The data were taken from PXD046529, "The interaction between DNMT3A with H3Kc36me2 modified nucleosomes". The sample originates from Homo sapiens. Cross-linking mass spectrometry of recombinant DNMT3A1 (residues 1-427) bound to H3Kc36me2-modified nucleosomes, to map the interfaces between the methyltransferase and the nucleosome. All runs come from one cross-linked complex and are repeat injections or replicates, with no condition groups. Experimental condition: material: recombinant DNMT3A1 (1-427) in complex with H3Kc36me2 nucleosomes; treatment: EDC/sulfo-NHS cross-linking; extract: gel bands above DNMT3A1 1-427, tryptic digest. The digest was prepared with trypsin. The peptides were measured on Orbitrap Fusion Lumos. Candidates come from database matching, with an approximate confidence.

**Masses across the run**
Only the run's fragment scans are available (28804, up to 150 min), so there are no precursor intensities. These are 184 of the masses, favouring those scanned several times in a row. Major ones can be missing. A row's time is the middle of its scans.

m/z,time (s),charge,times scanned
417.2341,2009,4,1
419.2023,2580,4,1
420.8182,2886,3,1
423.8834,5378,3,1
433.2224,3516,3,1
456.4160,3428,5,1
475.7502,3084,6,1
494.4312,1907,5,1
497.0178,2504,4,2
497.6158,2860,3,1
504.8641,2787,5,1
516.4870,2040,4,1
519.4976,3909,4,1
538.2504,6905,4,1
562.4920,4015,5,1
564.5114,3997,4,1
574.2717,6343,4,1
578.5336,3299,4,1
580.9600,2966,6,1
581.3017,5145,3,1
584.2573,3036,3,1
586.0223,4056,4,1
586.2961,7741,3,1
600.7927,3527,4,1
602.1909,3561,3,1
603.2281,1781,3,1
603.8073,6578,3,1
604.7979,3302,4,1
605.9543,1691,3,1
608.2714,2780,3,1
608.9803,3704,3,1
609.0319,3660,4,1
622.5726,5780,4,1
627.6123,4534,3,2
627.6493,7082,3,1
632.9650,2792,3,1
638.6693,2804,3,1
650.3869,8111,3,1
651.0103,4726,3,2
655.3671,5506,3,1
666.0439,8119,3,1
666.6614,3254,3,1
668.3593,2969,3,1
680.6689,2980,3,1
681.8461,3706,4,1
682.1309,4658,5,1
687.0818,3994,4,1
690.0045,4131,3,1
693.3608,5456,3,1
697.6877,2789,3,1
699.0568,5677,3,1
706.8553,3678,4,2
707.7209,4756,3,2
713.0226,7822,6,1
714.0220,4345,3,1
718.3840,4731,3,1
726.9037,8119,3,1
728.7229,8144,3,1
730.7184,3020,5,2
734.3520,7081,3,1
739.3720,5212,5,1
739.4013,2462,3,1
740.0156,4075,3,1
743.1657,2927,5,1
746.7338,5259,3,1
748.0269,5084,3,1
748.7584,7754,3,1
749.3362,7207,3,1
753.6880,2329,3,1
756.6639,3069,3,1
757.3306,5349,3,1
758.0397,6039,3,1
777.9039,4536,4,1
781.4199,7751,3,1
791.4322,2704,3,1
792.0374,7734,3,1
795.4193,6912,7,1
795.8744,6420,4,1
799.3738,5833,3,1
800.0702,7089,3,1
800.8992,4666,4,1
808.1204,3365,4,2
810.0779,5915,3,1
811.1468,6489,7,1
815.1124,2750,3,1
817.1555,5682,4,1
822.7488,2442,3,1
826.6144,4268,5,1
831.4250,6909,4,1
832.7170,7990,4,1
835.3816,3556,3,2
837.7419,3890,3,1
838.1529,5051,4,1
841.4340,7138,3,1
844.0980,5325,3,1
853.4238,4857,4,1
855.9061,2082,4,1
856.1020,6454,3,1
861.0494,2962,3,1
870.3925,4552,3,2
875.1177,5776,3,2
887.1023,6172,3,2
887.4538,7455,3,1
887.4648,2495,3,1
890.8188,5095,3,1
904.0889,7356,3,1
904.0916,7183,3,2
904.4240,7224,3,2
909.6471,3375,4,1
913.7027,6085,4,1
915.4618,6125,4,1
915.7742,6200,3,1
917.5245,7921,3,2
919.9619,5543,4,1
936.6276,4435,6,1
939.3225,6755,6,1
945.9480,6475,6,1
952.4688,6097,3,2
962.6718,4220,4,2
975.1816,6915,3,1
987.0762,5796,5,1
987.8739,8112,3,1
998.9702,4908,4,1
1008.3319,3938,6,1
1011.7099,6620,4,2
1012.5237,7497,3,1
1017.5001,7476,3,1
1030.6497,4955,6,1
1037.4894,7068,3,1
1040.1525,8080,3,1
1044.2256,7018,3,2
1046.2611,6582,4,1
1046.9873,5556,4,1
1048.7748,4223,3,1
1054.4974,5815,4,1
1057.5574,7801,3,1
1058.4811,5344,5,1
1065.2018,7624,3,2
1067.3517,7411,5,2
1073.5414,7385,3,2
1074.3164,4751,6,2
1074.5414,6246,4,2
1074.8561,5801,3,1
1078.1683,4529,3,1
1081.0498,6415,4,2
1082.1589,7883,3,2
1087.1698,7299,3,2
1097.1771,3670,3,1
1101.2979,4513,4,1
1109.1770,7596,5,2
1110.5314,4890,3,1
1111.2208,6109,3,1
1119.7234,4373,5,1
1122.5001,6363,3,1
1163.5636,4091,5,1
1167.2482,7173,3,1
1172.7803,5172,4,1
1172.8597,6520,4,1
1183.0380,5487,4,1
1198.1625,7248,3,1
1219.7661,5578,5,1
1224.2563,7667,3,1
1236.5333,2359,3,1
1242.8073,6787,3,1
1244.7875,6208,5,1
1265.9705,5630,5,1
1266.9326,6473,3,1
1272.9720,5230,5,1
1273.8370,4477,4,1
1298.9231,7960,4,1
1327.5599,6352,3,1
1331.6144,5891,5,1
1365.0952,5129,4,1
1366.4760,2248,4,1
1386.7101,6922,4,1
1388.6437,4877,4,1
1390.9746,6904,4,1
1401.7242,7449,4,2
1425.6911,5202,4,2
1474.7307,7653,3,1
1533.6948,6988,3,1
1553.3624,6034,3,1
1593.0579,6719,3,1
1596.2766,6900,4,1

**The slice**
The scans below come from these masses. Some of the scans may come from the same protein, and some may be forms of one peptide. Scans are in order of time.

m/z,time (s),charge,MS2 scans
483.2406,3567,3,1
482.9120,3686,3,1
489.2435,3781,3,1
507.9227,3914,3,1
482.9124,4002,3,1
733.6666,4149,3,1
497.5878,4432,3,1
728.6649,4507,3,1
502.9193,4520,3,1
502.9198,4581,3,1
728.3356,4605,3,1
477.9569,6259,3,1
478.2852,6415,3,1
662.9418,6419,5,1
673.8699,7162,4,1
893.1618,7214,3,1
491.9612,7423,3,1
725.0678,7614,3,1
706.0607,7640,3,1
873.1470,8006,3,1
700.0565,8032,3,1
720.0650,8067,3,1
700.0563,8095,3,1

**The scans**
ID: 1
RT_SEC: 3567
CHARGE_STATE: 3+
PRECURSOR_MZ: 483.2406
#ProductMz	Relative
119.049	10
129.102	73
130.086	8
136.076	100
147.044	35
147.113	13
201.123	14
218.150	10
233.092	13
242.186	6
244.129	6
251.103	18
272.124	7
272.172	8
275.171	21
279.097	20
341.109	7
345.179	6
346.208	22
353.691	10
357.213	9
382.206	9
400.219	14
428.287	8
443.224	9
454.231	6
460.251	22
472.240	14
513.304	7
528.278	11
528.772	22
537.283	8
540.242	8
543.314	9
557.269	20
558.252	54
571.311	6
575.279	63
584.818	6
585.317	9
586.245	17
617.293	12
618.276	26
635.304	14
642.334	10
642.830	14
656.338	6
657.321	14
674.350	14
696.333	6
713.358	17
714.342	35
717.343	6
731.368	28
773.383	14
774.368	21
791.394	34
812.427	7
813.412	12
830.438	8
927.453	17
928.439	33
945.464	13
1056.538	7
Explained peaks: none made
Candidates: unidentified

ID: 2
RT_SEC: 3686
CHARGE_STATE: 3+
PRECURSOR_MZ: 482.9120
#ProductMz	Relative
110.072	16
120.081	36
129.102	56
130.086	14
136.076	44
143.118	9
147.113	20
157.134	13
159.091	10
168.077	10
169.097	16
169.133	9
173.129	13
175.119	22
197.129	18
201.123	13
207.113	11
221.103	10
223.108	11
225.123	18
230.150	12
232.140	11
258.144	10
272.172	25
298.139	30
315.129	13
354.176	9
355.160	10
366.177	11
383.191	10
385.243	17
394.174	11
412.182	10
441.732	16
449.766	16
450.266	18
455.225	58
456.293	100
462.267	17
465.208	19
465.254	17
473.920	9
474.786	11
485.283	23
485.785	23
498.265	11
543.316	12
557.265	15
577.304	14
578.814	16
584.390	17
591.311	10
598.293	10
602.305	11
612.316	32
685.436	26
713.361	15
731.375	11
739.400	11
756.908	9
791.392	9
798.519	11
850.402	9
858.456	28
Explained peaks:
* 147.113 = y1
* 557.265 = y6
* 713.361 = y8
* 791.392 = b7
* 129.102 = y1-H2O
* 130.086 = y1-NH3
* 201.123 = y2-NH3
* 258.144 = y3-NH3
* 455.225 = y10-H2O++
* 136.076 = imm Y
Candidates:
1. YDIKDVGVD(-18.01)NAGAK (confidence 35%)
Protein: Maltose/maltodextrin-binding periplasmic protein (malE, P0AEX9, Escherichia coli), if the peptide is right

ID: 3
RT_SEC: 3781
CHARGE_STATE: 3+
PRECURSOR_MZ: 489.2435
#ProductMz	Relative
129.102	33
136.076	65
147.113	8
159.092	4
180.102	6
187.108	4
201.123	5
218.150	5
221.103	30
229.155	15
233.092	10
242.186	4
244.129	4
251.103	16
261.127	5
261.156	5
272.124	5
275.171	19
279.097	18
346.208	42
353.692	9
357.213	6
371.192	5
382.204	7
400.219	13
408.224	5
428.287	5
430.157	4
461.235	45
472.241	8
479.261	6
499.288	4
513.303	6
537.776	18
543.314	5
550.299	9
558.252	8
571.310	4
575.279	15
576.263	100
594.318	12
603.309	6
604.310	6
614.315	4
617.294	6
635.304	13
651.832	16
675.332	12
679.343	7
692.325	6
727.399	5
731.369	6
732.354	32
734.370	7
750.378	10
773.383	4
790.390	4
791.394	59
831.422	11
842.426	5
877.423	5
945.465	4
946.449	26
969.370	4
Explained peaks:
* 147.113 = y1
* 218.150 = y2
* 275.171 = y3
* 346.208 = y4
* 461.235 = y5
* 576.263 = y6
* 675.332 = y7
* 732.354 = y8
* 831.422 = y9
* 946.449 = y10
* 537.776 = y11++
* 594.318 = y12++
* 651.832 = y13++
* 279.097 = b2
* 635.304 = b5
* 734.370 = b6
* 791.394 = b7
* 129.102 = y1-H2O
* 201.123 = y2-NH3
* 558.252 = y6-H2O
* 617.294 = b5-H2O
* 773.383 = b7-H2O
* 251.103 = a2
* 242.186 = internal-IK
* 244.129 = internal-KD
* 272.124 = internal-DVG
* 357.213 = internal-DIK
* 371.192 = internal-DVGV
* 400.219 = internal-KDVG
* 472.241 = internal-DIKD
* 136.076 = imm Y
Candidates:
1. YDIKDVGVDN(+0.98)AGAK (confidence 99%)
Protein: Maltose/maltodextrin-binding periplasmic protein (malE, P0AEX9, Escherichia coli)

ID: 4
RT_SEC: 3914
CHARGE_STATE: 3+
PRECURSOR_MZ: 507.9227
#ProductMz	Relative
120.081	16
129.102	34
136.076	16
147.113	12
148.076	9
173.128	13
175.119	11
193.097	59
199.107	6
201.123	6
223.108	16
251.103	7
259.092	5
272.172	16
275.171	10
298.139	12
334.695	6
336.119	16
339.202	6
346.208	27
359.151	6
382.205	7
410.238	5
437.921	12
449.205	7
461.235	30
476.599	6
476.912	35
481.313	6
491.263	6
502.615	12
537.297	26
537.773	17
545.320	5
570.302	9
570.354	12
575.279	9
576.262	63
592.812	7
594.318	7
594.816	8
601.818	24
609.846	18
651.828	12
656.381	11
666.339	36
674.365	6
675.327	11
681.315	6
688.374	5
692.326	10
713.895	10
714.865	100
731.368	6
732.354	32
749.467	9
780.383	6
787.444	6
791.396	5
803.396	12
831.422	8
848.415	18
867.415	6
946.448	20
Relative to scan 3, the neutral mass is about 56.04 Da heavier. Recurring here: that scan's y1, y3 and y4. Moved by the same mass: that scan's y7 to 731.368 (y8 here).
Explained peaks:
* 147.113 = y1
* 275.171 = y3
* 346.208 = y4
* 575.279 = y6
* 731.368 = y8
* 336.119 = b2
* 449.205 = b3
* 692.326 = b5
* 791.396 = b6
* 848.415 = b7
* 129.102 = y1-H2O
* 201.123 = y2-NH3
* 193.097 = a1
* 136.076 = imm Y
Candidates:
1. (+57.02)-YDIKDVGVDNAGAK (confidence 50%)
2. YD(+57.02)IKDVGVDNAGAK (confidence 20%)
Same sequence; the site is what is uncertain.
Protein: Maltose/maltodextrin-binding periplasmic protein (malE, P0AEX9, Escherichia coli), if the peptide is right

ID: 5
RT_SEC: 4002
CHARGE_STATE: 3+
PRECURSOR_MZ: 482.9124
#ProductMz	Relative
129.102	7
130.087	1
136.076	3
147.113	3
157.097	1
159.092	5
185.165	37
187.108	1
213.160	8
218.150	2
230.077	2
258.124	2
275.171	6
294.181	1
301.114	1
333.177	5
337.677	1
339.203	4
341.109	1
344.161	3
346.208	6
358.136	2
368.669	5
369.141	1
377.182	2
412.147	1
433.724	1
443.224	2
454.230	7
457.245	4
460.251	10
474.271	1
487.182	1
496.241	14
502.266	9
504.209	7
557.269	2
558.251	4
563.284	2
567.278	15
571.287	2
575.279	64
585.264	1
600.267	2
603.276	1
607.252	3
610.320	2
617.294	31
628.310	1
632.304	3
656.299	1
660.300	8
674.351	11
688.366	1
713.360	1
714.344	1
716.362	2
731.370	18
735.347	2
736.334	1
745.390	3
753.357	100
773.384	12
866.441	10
Against scan 3, the neutral mass is about 18.99 Da lighter. Recurring here: scan 3's y1, y2, y3 and y4.
Explained peaks:
* 147.113 = y1
* 218.150 = y2
* 275.171 = y3
* 346.208 = y4
* 460.251 = y5
* 575.279 = y6
* 674.351 = y7
* 337.677 = y7++
* 731.370 = y8
* 502.266 = b4
* 617.294 = b5
* 716.362 = b6
* 773.384 = b7
* 129.102 = y1-H2O
* 130.087 = y1-NH3
* 443.224 = y5-NH3
* 557.269 = y6-H2O
* 558.251 = y6-NH3
* 713.360 = y8-H2O
* 714.344 = y8-NH3
* 600.267 = b5-NH3
* 474.271 = a4
* 688.366 = a6
* 745.390 = a7
* 157.097 = internal-VG
* 230.077 = internal-DN
* 301.114 = internal-DNA
* 339.203 = internal-D(-18.01)IK
* 358.136 = internal-DNAG
* 454.230 = internal-D(-18.01)IKD
* 136.076 = imm Y
Candidates:
1. YD(-18.01)IKDVGVDNAGAK (confidence 65%)
2. YDIKD(-18.01)VGVDNAGAK (confidence 15%)
Same sequence; the site is what is uncertain.
Protein: Maltose/maltodextrin-binding periplasmic protein (malE, P0AEX9, Escherichia coli), if the peptide is right

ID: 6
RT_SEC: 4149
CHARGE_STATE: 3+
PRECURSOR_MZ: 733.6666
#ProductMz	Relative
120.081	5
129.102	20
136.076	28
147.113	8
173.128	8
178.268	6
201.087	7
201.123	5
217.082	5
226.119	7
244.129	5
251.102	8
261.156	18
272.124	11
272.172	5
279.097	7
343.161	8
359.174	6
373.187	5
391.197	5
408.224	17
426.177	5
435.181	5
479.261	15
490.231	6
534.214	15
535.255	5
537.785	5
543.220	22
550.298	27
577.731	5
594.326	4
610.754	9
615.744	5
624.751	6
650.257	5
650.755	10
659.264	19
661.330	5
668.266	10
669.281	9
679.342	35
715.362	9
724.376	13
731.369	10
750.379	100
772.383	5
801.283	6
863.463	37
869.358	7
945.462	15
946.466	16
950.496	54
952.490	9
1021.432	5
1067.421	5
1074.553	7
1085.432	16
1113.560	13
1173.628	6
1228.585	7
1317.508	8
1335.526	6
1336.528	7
Explained peaks:
* 147.113 = y1
* 261.156 = y2
* 408.224 = y3
* 479.261 = y4
* 550.298 = y5
* 679.342 = y6
* 750.379 = y7
* 863.463 = y8
* 950.496 = y9
* 1113.560 = y10
* 1228.585 = y11
* 869.358 = b7
* 435.181 = b7++
* 1085.432 = b9
* 543.220 = b9++
* 624.751 = b10++
* 1335.526 = b11
* 668.266 = b11++
* 129.102 = y1-H2O
* 244.129 = y2-NH3
* 391.197 = y3-NH3
* 661.330 = y6-H2O
* 426.177 = b7-H2O++
* 1021.432 = b9-CH4SO
* 1067.421 = b9-H2O
* 534.214 = b9-H2O++
* 615.744 = b10-H2O++
* 1317.508 = b11-H2O
* 659.264 = b11-H2O++
* 173.128 = internal-SI-CO
* 201.087 = internal-AE
* 201.123 = internal-SI
* 217.082 = internal-DT
* 251.102 = internal-YS
* 272.124 = internal-AEA
* 279.097 = internal-DY
* 343.161 = internal-AEAA
* 120.081 = imm F
* 136.076 = imm Y
* 1336.528 = b11 isotope
Candidates:
1. NK(+42.01)HM(+15.99)NADTDYSIAEAAFNK selected as M+1 (confidence 80%)
2. (+42.01)-NKHM(+15.99)NADTDYSIAEAAFNK selected as M+1 (confidence 15%)
Same sequence; the site is what is uncertain.
Protein: Maltose/maltodextrin-binding periplasmic protein (malE, P0AEX9, Escherichia coli)

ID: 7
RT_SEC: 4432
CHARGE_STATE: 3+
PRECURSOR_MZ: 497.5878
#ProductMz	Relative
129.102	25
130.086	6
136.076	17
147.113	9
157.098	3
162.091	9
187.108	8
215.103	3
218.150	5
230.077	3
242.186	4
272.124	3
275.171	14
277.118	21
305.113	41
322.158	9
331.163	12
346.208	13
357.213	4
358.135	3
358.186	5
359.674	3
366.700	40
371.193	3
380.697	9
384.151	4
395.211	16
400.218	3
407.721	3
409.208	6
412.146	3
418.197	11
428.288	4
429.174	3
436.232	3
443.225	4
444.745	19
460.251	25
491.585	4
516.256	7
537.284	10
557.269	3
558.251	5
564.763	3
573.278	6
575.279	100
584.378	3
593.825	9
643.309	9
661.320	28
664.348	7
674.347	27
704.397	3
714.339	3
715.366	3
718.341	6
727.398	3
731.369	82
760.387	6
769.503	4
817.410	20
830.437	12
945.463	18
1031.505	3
Relative to scan 3, the neutral mass is about 25.03 Da heavier. The peaks in common include scan 3's y1, y2, y3 and y4.
Explained peaks:
* 147.113 = y1
* 218.150 = y2
* 275.171 = y3
* 346.208 = y4
* 460.251 = y5
* 575.279 = y6
* 674.347 = y7
* 731.369 = y8
* 830.437 = y9
* 945.463 = y10
* 537.284 = y11++
* 593.825 = y12++
* 305.113 = b2
* 418.197 = b3
* 661.320 = b5
* 331.163 = b5++
* 760.387 = b6
* 380.697 = b6++
* 817.410 = b7
* 409.208 = b7++
* 1031.505 = b9
* 516.256 = b9++
* 573.278 = b10++
* 129.102 = y1-H2O
* 130.086 = y1-NH3
* 443.225 = y5-NH3
* 557.269 = y6-H2O
* 558.251 = y6-NH3
* 714.339 = y8-NH3
* 643.309 = b5-H2O
* 322.158 = b5-H2O++
* 564.763 = b10-NH3++
* 162.091 = a1
* 277.118 = a2
* 491.585 = p-H2O+++
* 157.098 = internal-VG
* 187.108 = internal-DV-CO
* 215.103 = internal-DV
* 230.077 = internal-DN
* 242.186 = internal-IK
* 272.124 = internal-DVG
* 357.213 = internal-DIK
* 358.135 = internal-DNAG
* 371.193 = internal-DVGV
* 400.218 = internal-KDVG
* 136.076 = imm Y
Candidates:
1. (+26.02)-YDIKDVGVDNAGAK (confidence 70%)
Protein: Maltose/maltodextrin-binding periplasmic protein (malE, P0AEX9, Escherichia coli), if the peptide is right

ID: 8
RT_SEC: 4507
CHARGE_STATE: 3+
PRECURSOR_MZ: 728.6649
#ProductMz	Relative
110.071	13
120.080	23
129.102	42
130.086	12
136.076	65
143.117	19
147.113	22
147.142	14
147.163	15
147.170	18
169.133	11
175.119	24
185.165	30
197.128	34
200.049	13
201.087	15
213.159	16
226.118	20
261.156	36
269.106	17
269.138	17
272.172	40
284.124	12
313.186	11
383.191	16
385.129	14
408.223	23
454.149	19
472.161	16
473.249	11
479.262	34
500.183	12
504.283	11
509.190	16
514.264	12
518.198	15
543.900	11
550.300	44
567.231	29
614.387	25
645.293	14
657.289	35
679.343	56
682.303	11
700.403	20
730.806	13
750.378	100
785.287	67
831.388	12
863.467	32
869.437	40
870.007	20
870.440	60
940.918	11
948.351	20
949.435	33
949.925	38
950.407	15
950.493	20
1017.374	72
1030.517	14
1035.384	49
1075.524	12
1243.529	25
Explained peaks:
* 147.113 = y1
* 261.156 = y2
* 408.223 = y3
* 479.262 = y4
* 550.300 = y5
* 679.343 = y6
* 750.378 = y7
* 863.467 = y8
* 950.493 = y9
* 949.925 = y17++
* 129.102 = y1-H2O
* 130.086 = y1-NH3
* 940.918 = y17-H2O++
* 110.071 = imm H
* 120.080 = imm F
* 136.076 = imm Y
* 143.117 = imm K(ac)
Candidates:
1. NK(+42.01)HMN(+0.98)ADTDYSIAEAAFNK selected as M+1 (confidence 45%)
2. N(+0.98)K(+42.01)HMNADTDYSIAEAAFNK selected as M+1 (confidence 40%)
Protein: Maltose/maltodextrin-binding periplasmic protein (malE, P0AEX9, Escherichia coli)

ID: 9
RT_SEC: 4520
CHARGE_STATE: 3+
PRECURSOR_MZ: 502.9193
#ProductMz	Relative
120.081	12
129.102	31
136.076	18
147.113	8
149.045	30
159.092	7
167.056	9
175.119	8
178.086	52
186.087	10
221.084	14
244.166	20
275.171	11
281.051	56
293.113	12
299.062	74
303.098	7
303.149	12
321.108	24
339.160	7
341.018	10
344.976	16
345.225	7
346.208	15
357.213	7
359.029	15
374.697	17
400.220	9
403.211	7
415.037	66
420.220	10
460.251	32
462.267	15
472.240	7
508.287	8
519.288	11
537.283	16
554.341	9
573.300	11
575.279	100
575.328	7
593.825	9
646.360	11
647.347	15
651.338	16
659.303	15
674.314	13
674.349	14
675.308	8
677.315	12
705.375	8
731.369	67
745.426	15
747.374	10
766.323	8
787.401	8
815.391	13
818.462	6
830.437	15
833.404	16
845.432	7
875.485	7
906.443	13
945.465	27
Compared with scan 3, this peptide measures about 41.03 Da heavier. Recurring here: that scan's y1, y3 and y4.
Explained peaks:
* 147.113 = y1
* 275.171 = y3
* 346.208 = y4
* 460.251 = y5
* 575.279 = y6
* 674.349 = y7
* 731.369 = y8
* 830.437 = y9
* 945.465 = y10
* 537.283 = y11++
* 593.825 = y12++
* 651.338 = y13++
* 321.108 = b2
* 677.315 = b5
* 339.160 = b5++
* 833.404 = b7
* 129.102 = y1-H2O
* 303.098 = b2-H2O
* 659.303 = b5-H2O
* 815.391 = b7-H2O
* 178.086 = a1
* 293.113 = a2
* 186.087 = internal-NA
* 357.213 = internal-DIK
* 400.220 = internal-KDVG
* 472.240 = internal-DIKD
* 136.076 = imm Y
Candidates:
1. (+42.01)-YDIKDVGVDNAGAK (confidence 85%)
Protein: Maltose/maltodextrin-binding periplasmic protein (malE, P0AEX9, Escherichia coli)

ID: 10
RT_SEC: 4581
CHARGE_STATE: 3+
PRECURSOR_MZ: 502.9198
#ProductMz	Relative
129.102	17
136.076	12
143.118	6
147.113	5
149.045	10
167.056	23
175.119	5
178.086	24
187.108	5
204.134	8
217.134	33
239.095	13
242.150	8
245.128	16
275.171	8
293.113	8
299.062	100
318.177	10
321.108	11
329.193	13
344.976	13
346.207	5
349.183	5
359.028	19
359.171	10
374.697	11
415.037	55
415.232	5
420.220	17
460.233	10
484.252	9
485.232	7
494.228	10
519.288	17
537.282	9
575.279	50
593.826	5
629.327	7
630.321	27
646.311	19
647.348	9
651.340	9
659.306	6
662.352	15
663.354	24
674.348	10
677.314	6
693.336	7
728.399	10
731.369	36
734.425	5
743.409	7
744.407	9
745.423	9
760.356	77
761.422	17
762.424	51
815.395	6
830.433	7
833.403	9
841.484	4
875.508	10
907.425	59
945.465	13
Same precursor as scan 9. Shared peaks include scan 9's y6, y7, y8, y9, y10, y11++, y12++ and y13++.
Explained peaks:
* 147.113 = y1
* 275.171 = y3
* 346.207 = y4
* 575.279 = y6
* 674.348 = y7
* 731.369 = y8
* 830.433 = y9
* 945.465 = y10
* 537.282 = y11++
* 593.826 = y12++
* 651.340 = y13++
* 321.108 = b2
* 677.314 = b5
* 833.403 = b7
* 129.102 = y1-H2O
* 659.306 = b5-H2O
* 815.395 = b7-H2O
* 178.086 = a1
* 293.113 = a2
* 136.076 = imm Y
Candidates:
1. (+42.01)-YDIKDVGVDNAGAK (confidence 85%)
Protein: Maltose/maltodextrin-binding periplasmic protein (malE, P0AEX9, Escherichia coli)

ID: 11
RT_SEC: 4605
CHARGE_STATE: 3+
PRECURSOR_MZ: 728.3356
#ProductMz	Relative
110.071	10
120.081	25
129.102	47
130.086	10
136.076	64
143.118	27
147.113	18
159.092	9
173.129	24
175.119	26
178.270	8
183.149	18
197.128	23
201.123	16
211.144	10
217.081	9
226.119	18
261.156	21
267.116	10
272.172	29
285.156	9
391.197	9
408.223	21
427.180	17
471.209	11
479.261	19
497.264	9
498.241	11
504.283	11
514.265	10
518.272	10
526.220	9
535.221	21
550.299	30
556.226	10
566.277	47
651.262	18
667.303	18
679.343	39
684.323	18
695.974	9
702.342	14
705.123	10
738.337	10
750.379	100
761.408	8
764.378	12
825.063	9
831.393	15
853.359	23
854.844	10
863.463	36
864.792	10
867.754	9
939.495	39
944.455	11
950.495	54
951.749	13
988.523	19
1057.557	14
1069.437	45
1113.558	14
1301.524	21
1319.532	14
Explained peaks:
* 147.113 = y1
* 261.156 = y2
* 408.223 = y3
* 479.261 = y4
* 550.299 = y5
* 679.343 = y6
* 750.379 = y7
* 863.463 = y8
* 950.495 = y9
* 1113.558 = y10
* 285.156 = b2
* 667.303 = b5
* 738.337 = b6
* 853.359 = b7
* 1069.437 = b9
* 535.221 = b9++
* 1319.532 = b11
* 129.102 = y1-H2O
* 130.086 = y1-NH3
* 391.197 = y3-NH3
* 526.220 = b9-H2O++
* 1301.524 = b11-H2O
* 651.262 = b11-H2O++
* 173.129 = internal-SI-CO
* 201.123 = internal-SI
* 217.081 = internal-DT
* 110.071 = imm H
* 120.081 = imm F
* 136.076 = imm Y
* 143.118 = imm K(ac)
Candidates:
1. NK(+42.01)HMNADTDYSIAEAAFNK selected as M+1 (confidence 85%)
2. (+42.01)-NKHMNADTDYSIAEAAFNK selected as M+1 (confidence 15%)
Same sequence; the site is what is uncertain.
Protein: Maltose/maltodextrin-binding periplasmic protein (malE, P0AEX9, Escherichia coli)

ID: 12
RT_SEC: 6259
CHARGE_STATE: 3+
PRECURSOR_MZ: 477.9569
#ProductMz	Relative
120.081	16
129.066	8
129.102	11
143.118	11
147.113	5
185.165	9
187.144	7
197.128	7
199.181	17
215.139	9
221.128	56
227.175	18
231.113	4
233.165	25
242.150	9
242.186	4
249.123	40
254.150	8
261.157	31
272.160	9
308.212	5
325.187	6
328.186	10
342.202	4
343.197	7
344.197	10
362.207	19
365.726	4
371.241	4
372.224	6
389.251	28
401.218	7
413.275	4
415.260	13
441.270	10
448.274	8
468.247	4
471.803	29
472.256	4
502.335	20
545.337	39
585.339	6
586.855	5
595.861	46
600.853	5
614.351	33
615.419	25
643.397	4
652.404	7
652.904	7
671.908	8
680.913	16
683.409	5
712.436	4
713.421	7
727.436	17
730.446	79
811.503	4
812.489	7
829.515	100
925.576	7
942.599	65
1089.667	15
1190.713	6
Explained peaks:
* 147.113 = y1
* 261.157 = y2
* 389.251 = y3
* 502.335 = y4
* 615.419 = y5
* 308.212 = y5++
* 730.446 = y6
* 365.726 = y6++
* 829.515 = y7
* 415.260 = y7++
* 942.599 = y8
* 471.803 = y8++
* 1089.667 = y9
* 545.337 = y9++
* 1190.713 = y10
* 595.861 = y10++
* 652.404 = y11++
* 680.913 = y12++
* 129.066 = b2
* 242.150 = b3
* 343.197 = b4
* 129.102 = y1-H2O
* 371.241 = y3-H2O
* 372.224 = y3-NH3
* 712.436 = y6-H2O
* 713.421 = y6-NH3
* 811.503 = y7-H2O
* 812.489 = y7-NH3
* 925.576 = y8-NH3
* 586.855 = y10-H2O++
* 643.397 = y11-H2O++
* 671.908 = y12-H2O++
* 325.187 = b4-H2O
* 472.256 = b5-H2O
* 585.339 = b6-H2O
* 187.144 = internal-LT-CO
* 197.128 = internal-LT-H2O
* 199.181 = internal-LI-CO
* 215.139 = internal-LT
* 221.128 = internal-TF-CO
* 227.175 = internal-LI
* 231.113 = internal-TF-H2O
* 242.186 = internal-IK
* 249.123 = internal-TF
* 254.150 = internal-GLT-H2O
* 272.160 = internal-GLT
* 328.186 = internal-LVD
* 342.202 = internal-DLI
* 344.197 = internal-LTF-H2O
* 362.207 = internal-LTF
* 441.270 = internal-LVDL
* 120.081 = imm F
* 652.904 = y11++ isotope
Candidates:
1. AGLTFLVDLIKNK (confidence 99%)
Protein: Maltose/maltodextrin-binding periplasmic protein (malE, P0AEX9, Escherichia coli)

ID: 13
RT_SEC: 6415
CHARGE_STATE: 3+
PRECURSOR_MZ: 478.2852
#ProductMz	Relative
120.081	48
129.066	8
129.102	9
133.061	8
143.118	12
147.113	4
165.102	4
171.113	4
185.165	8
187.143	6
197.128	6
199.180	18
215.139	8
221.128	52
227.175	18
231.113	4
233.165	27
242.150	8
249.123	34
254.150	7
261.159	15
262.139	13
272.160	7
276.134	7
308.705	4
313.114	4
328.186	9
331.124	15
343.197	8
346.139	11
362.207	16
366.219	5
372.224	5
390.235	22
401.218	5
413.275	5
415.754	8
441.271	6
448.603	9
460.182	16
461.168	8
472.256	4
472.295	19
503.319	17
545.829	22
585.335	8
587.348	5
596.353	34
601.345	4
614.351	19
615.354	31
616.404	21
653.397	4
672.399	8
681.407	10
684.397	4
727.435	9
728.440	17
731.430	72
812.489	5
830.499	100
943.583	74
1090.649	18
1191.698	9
Against scan 12, this peptide measures about 0.98 Da heavier. Shared peaks include scan 12's b2, b3, b4 and y1. Shifted by that mass, divided by the ion's charge: that scan's y2 to 262.139, y3 to 390.235, y4 to 503.319, y5 to 616.404, y5++ to 308.705.
Explained peaks:
* 147.113 = y1
* 262.139 = y2
* 390.235 = y3
* 503.319 = y4
* 616.404 = y5
* 308.705 = y5++
* 731.430 = y6
* 366.219 = y6++
* 830.499 = y7
* 415.754 = y7++
* 943.583 = y8
* 472.295 = y8++
* 1090.649 = y9
* 545.829 = y9++
* 1191.698 = y10
* 596.353 = y10++
* 681.407 = y12++
* 129.066 = b2
* 242.150 = b3
* 343.197 = b4
* 129.102 = y1-H2O
* 372.224 = y3-H2O
* 812.489 = y7-H2O
* 587.348 = y10-H2O++
* 672.399 = y12-H2O++
* 472.256 = b5-H2O
* 585.335 = b6-H2O
* 143.118 = internal-GL-CO
* 171.113 = internal-GL
* 187.143 = internal-LT-CO
* 197.128 = internal-LT-H2O
* 199.180 = internal-LI-CO
* 215.139 = internal-LT
* 221.128 = internal-TF-CO
* 227.175 = internal-LI
* 231.113 = internal-TF-H2O
* 233.165 = internal-FL-CO
* 249.123 = internal-TF
* 254.150 = internal-GLT-H2O
* 261.159 = internal-FL
* 272.160 = internal-GLT
* 328.186 = internal-LVD
* 362.207 = internal-LTF
* 441.271 = internal-LVDL
* 120.081 = imm F
Candidates:
1. AGLTFLVDLIKN(+0.98)K (confidence 99%)
Protein: Maltose/maltodextrin-binding periplasmic protein (malE, P0AEX9, Escherichia coli)

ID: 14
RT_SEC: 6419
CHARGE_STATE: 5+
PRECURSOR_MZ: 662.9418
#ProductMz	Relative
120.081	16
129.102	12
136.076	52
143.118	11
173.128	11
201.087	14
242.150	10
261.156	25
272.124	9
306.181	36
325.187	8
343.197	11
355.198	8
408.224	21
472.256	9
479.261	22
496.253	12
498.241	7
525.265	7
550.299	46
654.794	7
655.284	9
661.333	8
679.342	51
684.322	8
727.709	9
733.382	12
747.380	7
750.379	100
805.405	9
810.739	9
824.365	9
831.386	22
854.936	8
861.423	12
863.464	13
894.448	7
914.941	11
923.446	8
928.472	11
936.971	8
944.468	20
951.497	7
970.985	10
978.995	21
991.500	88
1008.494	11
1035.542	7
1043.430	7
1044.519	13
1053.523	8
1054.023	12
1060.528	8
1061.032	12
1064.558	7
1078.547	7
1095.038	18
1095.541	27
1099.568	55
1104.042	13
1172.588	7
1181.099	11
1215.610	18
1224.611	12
Against scan 12, the neutral mass is about 1878.82 Da heavier. The peaks in common include scan 12's b3, b4 and y2.
Explained peaks:
* 261.156 = y2
* 408.224 = y3
* 479.261 = y4
* 550.299 = y5
* 679.342 = y6
* 750.379 = y7
* 863.464 = y8
* 242.150 = b3
* 343.197 = b4
* 1099.568 = b20++
* 733.382 = b20+++
* 1181.099 = b21++
* 1224.611 = b22++
* 129.102 = y1-H2O
* 661.333 = y6-H2O
* 1095.541 = y10-H2O
* 325.187 = b4-H2O
* 472.256 = b5-H2O
* 1172.588 = b21-NH3++
* 1215.610 = b22-H2O++
* 201.087 = internal-AE
* 272.124 = internal-AEA
* 120.081 = imm F
* 136.076 = imm Y
Candidates:
1. AGLTFLVDLIKNKHMNADTDYSIAEAAFNK (confidence 90%)
Protein: Maltose/maltodextrin-binding periplasmic protein (malE, P0AEX9, Escherichia coli)

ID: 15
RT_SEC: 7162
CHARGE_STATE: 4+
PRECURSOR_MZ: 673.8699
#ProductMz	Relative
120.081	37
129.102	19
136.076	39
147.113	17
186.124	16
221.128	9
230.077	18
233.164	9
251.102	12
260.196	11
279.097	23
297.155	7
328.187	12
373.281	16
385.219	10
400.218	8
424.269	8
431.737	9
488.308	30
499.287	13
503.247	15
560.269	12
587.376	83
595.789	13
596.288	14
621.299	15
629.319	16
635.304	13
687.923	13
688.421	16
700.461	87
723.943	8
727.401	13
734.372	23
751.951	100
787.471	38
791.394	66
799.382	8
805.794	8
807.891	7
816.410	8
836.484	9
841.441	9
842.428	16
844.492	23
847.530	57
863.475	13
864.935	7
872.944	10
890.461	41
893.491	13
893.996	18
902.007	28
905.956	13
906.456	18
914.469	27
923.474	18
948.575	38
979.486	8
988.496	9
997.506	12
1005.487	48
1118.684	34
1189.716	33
Against scan 3, this peptide measures about 1226.74 Da heavier. Shared peaks include that scan's b2, b5, b6, b7 and y1.
Explained peaks:
* 147.113 = y1
* 260.196 = y2
* 373.281 = y3
* 488.308 = y4
* 587.376 = y5
* 700.461 = y6
* 847.530 = y7
* 424.269 = y7++
* 948.575 = y8
* 1118.684 = y10
* 1189.716 = y11
* 687.923 = y12++
* 751.951 = y14++
* 787.471 = y15++
* 844.492 = y16++
* 902.007 = y17++
* 279.097 = b2
* 635.304 = b5
* 734.372 = b6
* 791.394 = b7
* 890.461 = b8
* 1005.487 = b9
* 503.247 = b9++
* 560.269 = b10++
* 595.789 = b11++
* 816.410 = b16++
* 872.944 = b17++
* 923.474 = b18++
* 129.102 = y1-H2O
* 893.491 = y17-NH3++
* 807.891 = b16-NH3++
* 914.469 = b18-H2O++
* 988.496 = b19-NH3++
* 251.102 = a2
* 230.077 = internal-DN
* 328.187 = internal-LVD
* 385.219 = internal-AGAK(+57.02)
* 400.218 = internal-KDVG
* 120.081 = imm F
* 136.076 = imm Y
* 596.288 = b11++ isotope
* 688.421 = y12++ isotope
* 893.996 = y17-NH3++ isotope
Candidates:
1. YDIKDVGVDNAGAK(+57.02)AGLTFLVDLIK (confidence 90%)
Protein: Maltose/maltodextrin-binding periplasmic protein (malE, P0AEX9, Escherichia coli)

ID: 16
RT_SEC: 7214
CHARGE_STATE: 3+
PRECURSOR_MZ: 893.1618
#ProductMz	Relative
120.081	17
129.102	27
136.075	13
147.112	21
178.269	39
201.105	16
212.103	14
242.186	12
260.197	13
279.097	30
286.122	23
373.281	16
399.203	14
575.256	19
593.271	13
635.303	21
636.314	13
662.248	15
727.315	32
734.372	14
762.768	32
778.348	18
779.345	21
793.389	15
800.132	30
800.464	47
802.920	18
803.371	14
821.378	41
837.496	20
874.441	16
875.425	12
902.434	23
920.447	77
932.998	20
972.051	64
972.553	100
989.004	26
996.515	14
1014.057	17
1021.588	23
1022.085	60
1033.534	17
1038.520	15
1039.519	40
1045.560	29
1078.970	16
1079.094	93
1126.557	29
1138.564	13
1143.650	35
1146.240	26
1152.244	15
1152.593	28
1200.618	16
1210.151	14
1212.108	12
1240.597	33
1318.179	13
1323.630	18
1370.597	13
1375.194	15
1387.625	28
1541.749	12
Explained peaks:
* 147.112 = y1
* 260.197 = y2
* 373.281 = y3
* 972.553 = y19++
* 1022.085 = y20++
* 1143.650 = y22++
* 762.768 = y22+++
* 800.464 = y23+++
* 279.097 = b2
* 635.303 = b5
* 734.372 = b6
* 129.102 = y1-H2O
* 242.186 = y2-H2O
* 120.081 = imm F
* 136.075 = imm Y
Candidates:
1. YDIKDVGVDNAGAK(+42.05)AGLTFLVDLIK (confidence 30%)
Protein: Maltose/maltodextrin-binding periplasmic protein (malE, P0AEX9, Escherichia coli), if the peptide is right

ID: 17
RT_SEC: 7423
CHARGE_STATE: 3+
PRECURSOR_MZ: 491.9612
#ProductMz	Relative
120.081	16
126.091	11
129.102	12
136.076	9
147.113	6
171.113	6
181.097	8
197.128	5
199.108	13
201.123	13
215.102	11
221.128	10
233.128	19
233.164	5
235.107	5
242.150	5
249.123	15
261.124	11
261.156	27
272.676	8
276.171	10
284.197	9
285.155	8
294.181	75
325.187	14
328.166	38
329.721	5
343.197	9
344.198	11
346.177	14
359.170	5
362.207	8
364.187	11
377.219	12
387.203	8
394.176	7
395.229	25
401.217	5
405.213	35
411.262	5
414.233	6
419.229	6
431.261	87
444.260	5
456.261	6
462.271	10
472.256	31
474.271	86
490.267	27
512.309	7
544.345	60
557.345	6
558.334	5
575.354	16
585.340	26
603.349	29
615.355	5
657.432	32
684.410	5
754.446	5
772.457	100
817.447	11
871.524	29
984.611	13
Against scan 12, this peptide measures about 42.01 Da heavier. The peaks in common include scan 12's b3, b4, y1 and y2. Moved by the same mass: that scan's y3 to 431.261, y4 to 544.345, y5 to 657.432, y6 to 772.457, y7 to 871.524.
Explained peaks:
* 147.113 = y1
* 261.156 = y2
* 431.261 = y3
* 544.345 = y4
* 272.676 = y4++
* 657.432 = y5
* 772.457 = y6
* 871.524 = y7
* 984.611 = y8
* 242.150 = b3
* 343.197 = b4
* 490.267 = b5
* 603.349 = b6
* 817.447 = b8
* 129.102 = y1-H2O
* 414.233 = y3-NH3
* 754.446 = y6-H2O
* 325.187 = b4-H2O
* 472.256 = b5-H2O
* 585.340 = b6-H2O
* 684.410 = b7-H2O
* 462.271 = a5
* 575.354 = a6
* 171.113 = internal-GL
* 215.102 = internal-VD
* 221.128 = internal-TF-CO
* 249.123 = internal-TF
* 284.197 = internal-IK(+42.01)
* 285.155 = internal-K(+42.01)N
* 344.198 = internal-LTF-H2O
* 362.207 = internal-LTF
* 419.229 = internal-GLTF
* 512.309 = internal-DLIK(+42.01)
* 120.081 = imm F
* 126.091 = imm K(ac)-NH3
Candidates:
1. AGLTFLVDLIK(+42.01)NK (confidence 90%)
Protein: Maltose/maltodextrin-binding periplasmic protein (malE, P0AEX9, Escherichia coli)

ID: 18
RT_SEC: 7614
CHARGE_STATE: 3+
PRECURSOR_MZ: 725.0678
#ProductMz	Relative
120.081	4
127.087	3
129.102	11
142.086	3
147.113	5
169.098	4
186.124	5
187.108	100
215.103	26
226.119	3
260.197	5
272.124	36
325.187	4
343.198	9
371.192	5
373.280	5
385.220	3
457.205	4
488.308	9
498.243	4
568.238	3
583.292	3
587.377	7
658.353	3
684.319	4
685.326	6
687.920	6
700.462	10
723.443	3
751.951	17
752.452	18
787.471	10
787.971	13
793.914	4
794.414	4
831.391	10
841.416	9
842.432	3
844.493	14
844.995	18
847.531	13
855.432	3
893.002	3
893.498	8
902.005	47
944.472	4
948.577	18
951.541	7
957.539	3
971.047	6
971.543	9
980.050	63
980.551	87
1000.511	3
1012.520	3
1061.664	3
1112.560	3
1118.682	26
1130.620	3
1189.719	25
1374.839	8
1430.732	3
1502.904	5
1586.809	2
Relative to scan 15, this peptide measures about 519.27 Da lighter. Shared peaks include scan 15's y8, y10, y11, y12++, y14++, y15++, y16++ and y17++. Moved by the same mass: scan 15's b6 to 215.103 (b2 here), b7 to 272.124 (b3 here), b8 to 371.192 (b4 here).
Explained peaks:
* 147.113 = y1
* 260.197 = y2
* 373.280 = y3
* 488.308 = y4
* 587.377 = y5
* 700.462 = y6
* 847.531 = y7
* 948.577 = y8
* 1061.664 = y9
* 1118.682 = y10
* 1189.719 = y11
* 1374.839 = y12
* 687.920 = y12++
* 723.443 = y13++
* 1502.904 = y14
* 751.951 = y14++
* 787.471 = y15++
* 844.493 = y16++
* 902.005 = y17++
* 951.541 = y18++
* 980.050 = y19++
* 215.103 = b2
* 272.124 = b3
* 371.192 = b4
* 1586.809 = b16
* 793.914 = b16++
* 129.102 = y1-H2O
* 893.002 = y17-H2O++
* 893.498 = y17-NH3++
* 971.047 = y19-H2O++
* 971.543 = y19-NH3++
* 187.108 = a2
* 343.198 = a4
* 385.220 = internal-AGAK(+57.02)
* 120.081 = imm F
* 752.452 = y14++ isotope
* 787.971 = y15++ isotope
* 794.414 = b16++ isotope
* 844.995 = y16++ isotope
* 980.551 = y19++ isotope
Candidates:
1. DVGVDNAGAK(+57.02)AGLTFLVDLIK (confidence 90%)
Protein: Maltose/maltodextrin-binding periplasmic protein (malE, P0AEX9, Escherichia coli)

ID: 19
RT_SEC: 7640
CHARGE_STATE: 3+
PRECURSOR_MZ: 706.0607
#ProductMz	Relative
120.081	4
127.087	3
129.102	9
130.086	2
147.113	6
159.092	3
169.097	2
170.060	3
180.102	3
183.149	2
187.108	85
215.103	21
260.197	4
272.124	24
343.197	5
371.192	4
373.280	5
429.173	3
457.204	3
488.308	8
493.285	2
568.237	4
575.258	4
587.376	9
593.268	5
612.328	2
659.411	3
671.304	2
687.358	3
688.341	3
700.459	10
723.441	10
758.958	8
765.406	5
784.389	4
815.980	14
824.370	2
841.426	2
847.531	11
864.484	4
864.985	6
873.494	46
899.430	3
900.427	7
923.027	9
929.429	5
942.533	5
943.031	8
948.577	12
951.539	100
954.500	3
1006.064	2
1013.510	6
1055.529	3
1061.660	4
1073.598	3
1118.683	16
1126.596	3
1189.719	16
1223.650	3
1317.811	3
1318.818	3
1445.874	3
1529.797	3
Compared with scan 18, the neutral mass is about 57.02 Da lighter. Shared peaks include that scan's y4, y5, y6, y7, y8, y9, y10 and y11. Shifted by that mass, divided by the ion's charge: scan 18's b16 to 1529.797, b16++ to 765.406, y12 to 1317.811, y12++ to 659.411, y14 to 1445.874.
Explained peaks:
* 147.113 = y1
* 260.197 = y2
* 373.280 = y3
* 488.308 = y4
* 587.376 = y5
* 700.459 = y6
* 847.531 = y7
* 948.577 = y8
* 1061.660 = y9
* 1118.683 = y10
* 1189.719 = y11
* 1317.811 = y12
* 659.411 = y12++
* 1445.874 = y14
* 723.441 = y14++
* 758.958 = y15++
* 815.980 = y16++
* 873.494 = y17++
* 923.027 = y18++
* 951.539 = y19++
* 215.103 = b2
* 272.124 = b3
* 371.192 = b4
* 671.304 = b7
* 1529.797 = b16
* 765.406 = b16++
* 129.102 = y1-H2O
* 130.086 = y1-NH3
* 864.484 = y17-H2O++
* 864.985 = y17-NH3++
* 942.533 = y19-H2O++
* 943.031 = y19-NH3++
* 187.108 = a2
* 343.197 = a4
* 120.081 = imm F
* 1318.818 = y12 isotope
Candidates:
1. DVGVDNAGAKAGLTFLVDLIK (confidence 99%)
Protein: Maltose/maltodextrin-binding periplasmic protein (malE, P0AEX9, Escherichia coli)

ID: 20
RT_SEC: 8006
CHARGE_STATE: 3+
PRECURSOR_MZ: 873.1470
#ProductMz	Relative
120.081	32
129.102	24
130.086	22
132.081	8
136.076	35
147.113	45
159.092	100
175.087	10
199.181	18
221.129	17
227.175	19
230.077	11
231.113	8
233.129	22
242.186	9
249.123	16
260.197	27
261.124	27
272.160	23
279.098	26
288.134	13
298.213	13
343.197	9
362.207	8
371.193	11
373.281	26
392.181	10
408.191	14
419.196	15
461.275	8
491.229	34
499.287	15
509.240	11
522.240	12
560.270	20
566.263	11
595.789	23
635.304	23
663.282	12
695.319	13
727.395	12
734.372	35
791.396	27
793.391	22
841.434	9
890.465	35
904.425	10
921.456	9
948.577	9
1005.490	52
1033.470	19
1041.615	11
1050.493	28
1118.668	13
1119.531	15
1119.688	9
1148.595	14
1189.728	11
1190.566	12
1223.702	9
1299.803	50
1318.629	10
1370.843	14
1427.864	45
Explained peaks: none made
Candidates: unidentified

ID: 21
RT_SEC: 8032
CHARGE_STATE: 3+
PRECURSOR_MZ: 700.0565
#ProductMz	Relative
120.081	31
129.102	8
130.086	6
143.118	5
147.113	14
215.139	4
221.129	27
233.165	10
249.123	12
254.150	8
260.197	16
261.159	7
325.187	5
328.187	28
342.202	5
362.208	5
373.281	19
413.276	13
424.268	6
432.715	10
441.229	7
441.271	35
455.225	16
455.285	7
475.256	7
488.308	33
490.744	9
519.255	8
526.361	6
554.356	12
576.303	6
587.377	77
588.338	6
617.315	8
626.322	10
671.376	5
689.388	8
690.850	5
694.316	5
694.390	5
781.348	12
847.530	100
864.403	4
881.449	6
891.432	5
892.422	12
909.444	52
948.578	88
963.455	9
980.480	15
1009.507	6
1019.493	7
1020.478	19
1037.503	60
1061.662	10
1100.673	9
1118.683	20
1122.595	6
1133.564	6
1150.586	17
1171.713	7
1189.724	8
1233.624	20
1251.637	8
Explained peaks:
* 147.113 = y1
* 260.197 = y2
* 373.281 = y3
* 488.308 = y4
* 587.377 = y5
* 847.530 = y7
* 424.268 = y7++
* 948.578 = y8
* 1061.662 = y9
* 1118.683 = y10
* 1189.724 = y11
* 781.348 = b9
* 909.444 = b10
* 455.225 = b10++
* 980.480 = b11
* 490.744 = b11++
* 1037.503 = b12
* 519.255 = b12++
* 1150.586 = b13
* 1251.637 = b14
* 626.322 = b14++
* 129.102 = y1-H2O
* 130.086 = y1-NH3
* 1100.673 = y10-H2O
* 1171.713 = y11-H2O
* 891.432 = b10-H2O
* 892.422 = b10-NH3
* 963.455 = b11-NH3
* 1019.493 = b12-H2O
* 1020.478 = b12-NH3
* 1133.564 = b13-NH3
* 1233.624 = b14-H2O
* 617.315 = b14-H2O++
* 690.850 = b15-H2O++
* 881.449 = a10
* 1009.507 = a12
* 1122.595 = a13
* 215.139 = internal-LT
* 221.129 = internal-TF-CO
* 233.165 = internal-FL-CO
* 249.123 = internal-TF
* 261.159 = internal-FL
* 328.187 = internal-LVD
* 342.202 = internal-DLI
* 362.208 = internal-LTF
* 441.271 = internal-LVDL
* 475.256 = internal-FLVD
* 120.081 = imm F
Candidates:
1. DVGVD(-18.01)NAGAKAGLTFLVDLIK (confidence 40%)
2. D(-18.01)VGVDNAGAKAGLTFLVDLIK (confidence 40%)
Same sequence; the site is what is uncertain.
Protein: Maltose/maltodextrin-binding periplasmic protein (malE, P0AEX9, Escherichia coli)

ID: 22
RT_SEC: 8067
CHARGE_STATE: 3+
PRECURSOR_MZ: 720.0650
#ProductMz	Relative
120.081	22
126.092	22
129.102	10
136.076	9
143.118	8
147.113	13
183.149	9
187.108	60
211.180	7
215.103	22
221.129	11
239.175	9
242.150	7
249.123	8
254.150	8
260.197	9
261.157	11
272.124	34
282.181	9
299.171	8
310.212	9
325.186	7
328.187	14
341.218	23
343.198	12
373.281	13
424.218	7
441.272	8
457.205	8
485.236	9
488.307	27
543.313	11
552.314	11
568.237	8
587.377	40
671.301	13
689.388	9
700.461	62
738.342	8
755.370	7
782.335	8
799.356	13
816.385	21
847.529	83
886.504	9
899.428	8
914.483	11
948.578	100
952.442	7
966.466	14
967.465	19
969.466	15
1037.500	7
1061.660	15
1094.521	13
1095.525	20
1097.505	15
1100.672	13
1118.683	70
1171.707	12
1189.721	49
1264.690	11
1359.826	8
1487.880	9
Relative to scan 18, the neutral mass is about 15.01 Da lighter. The peaks in common include that scan's y4, y5, y6, y7, y8, y9, y10 and y11. Shifted by that mass: scan 18's y12 to 1359.826, y14 to 1487.880.
Explained peaks:
* 147.113 = y1
* 260.197 = y2
* 373.281 = y3
* 488.307 = y4
* 587.377 = y5
* 700.461 = y6
* 847.529 = y7
* 948.578 = y8
* 1061.660 = y9
* 1118.683 = y10
* 1189.721 = y11
* 1359.826 = y12
* 1487.880 = y14
* 215.103 = b2
* 272.124 = b3
* 671.301 = b7
* 799.356 = b9
* 969.466 = b10
* 485.236 = b10++
* 129.102 = y1-H2O
* 1100.672 = y10-H2O
* 1171.707 = y11-H2O
* 782.335 = b9-NH3
* 952.442 = b10-NH3
* 187.108 = a2
* 221.129 = internal-TF-CO
* 242.150 = internal-AK(+42.01)
* 249.123 = internal-TF
* 299.171 = internal-GAK(+42.01)
* 328.187 = internal-LVD
* 343.198 = internal-AGLT
* 441.272 = internal-LVDL
* 120.081 = imm F
* 126.092 = imm K(ac)-NH3
* 143.118 = imm K(ac)
Candidates:
1. DVGVDNAGAK(+42.01)AGLTFLVDLIK (confidence 90%)
Protein: Maltose/maltodextrin-binding periplasmic protein (malE, P0AEX9, Escherichia coli)

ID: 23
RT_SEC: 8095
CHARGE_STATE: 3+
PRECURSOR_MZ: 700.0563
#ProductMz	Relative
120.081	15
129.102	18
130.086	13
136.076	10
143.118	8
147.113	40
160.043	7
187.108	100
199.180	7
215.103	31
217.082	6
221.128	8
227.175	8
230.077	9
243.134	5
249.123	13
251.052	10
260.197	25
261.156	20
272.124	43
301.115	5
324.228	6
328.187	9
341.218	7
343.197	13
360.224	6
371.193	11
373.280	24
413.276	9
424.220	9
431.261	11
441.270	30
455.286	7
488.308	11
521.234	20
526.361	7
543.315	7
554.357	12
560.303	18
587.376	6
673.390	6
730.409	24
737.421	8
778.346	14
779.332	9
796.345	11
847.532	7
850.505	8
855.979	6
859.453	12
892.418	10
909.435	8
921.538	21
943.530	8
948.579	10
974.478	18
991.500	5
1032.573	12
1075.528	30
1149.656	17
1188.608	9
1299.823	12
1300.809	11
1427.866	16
Compared with scan 19, the neutral mass is about 18.01 Da lighter. Shared peaks include scan 19's b4, y1, y2, y3, y4, y5, y7 and y8.
Explained peaks:
* 147.113 = y1
* 260.197 = y2
* 373.280 = y3
* 488.308 = y4
* 587.376 = y5
* 847.532 = y7
* 948.579 = y8
* 215.103 = b2
* 272.124 = b3
* 371.193 = b4
* 909.435 = b10
* 129.102 = y1-H2O
* 130.086 = y1-NH3
* 1427.866 = y14-H2O
* 855.979 = y17-NH3++
* 892.418 = b10-NH3
* 187.108 = a2
* 343.197 = a4
* 199.180 = internal-LI-CO
* 221.128 = internal-TF-CO
* 227.175 = internal-LI
* 249.123 = internal-TF
* 328.187 = internal-LVD
* 441.270 = internal-LVDL
* 120.081 = imm F
Candidates:
1. DVGVD(-18.01)NAGAKAGLTFLVDLIK (confidence 60%)
2. DVGVDNAGAKAGLT(-18.01)FLVDLIK (confidence 5%)
Same sequence; the site is what is uncertain.
Protein: Maltose/maltodextrin-binding periplasmic protein (malE, P0AEX9, Escherichia coli), if the peptide is right

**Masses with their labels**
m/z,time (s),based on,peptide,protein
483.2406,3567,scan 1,unknown,-
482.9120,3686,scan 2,YDIKDVGVD(-18.01)NAGAK (only a guess),"malE, if the peptide is right"
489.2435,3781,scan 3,YDIKDVGVDN(+0.98)AGAK,malE
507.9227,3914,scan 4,(+57.02)-YDIKDVGVDNAGAK (uncertain),"malE, if the peptide is right"
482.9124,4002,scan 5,YD(-18.01)IKDVGVDNAGAK (uncertain),"malE, if the peptide is right"
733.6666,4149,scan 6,NK(+42.01)HM(+15.99)NADTDYSIAEAAFNK selected as M+1 (site uncertain),malE
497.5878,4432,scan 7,(+26.02)-YDIKDVGVDNAGAK (uncertain),"malE, if the peptide is right"
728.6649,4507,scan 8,NK(+42.01)HMN(+0.98)ADTDYSIAEAAFNK selected as M+1 (uncertain),malE
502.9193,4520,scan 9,(+42.01)-YDIKDVGVDNAGAK,malE
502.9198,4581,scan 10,(+42.01)-YDIKDVGVDNAGAK,malE
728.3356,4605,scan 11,NK(+42.01)HMNADTDYSIAEAAFNK selected as M+1 (site uncertain),malE
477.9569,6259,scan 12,AGLTFLVDLIKNK,malE
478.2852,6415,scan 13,AGLTFLVDLIKN(+0.98)K,malE
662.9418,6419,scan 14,AGLTFLVDLIKNKHMNADTDYSIAEAAFNK,malE
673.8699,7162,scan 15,YDIKDVGVDNAGAK(+57.02)AGLTFLVDLIK,malE
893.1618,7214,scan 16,YDIKDVGVDNAGAK(+42.05)AGLTFLVDLIK (only a guess),"malE, if the peptide is right"
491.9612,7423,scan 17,AGLTFLVDLIK(+42.01)NK,malE
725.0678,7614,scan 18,DVGVDNAGAK(+57.02)AGLTFLVDLIK,malE
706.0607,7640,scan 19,DVGVDNAGAKAGLTFLVDLIK,malE
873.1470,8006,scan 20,unknown,-
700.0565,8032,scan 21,DVGVD(-18.01)NAGAKAGLTFLVDLIK (site uncertain),malE
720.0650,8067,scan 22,DVGVDNAGAK(+42.01)AGLTFLVDLIK,malE
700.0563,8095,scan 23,DVGVD(-18.01)NAGAKAGLTFLVDLIK (uncertain),"malE, if the peptide is right"

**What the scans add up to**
- Scans 3, 6, 8, 9, 10, 11, 12, 13, 14, 15, 17, 18, 19, 21 and 22: 6 peptides of Maltose/maltodextrin-binding periplasmic protein (malE, P0AEX9, Escherichia coli). These scans cover residues 202-245 of its 396 residues. Scans 2, 4, 5, 7, 16 and 23 may belong here too.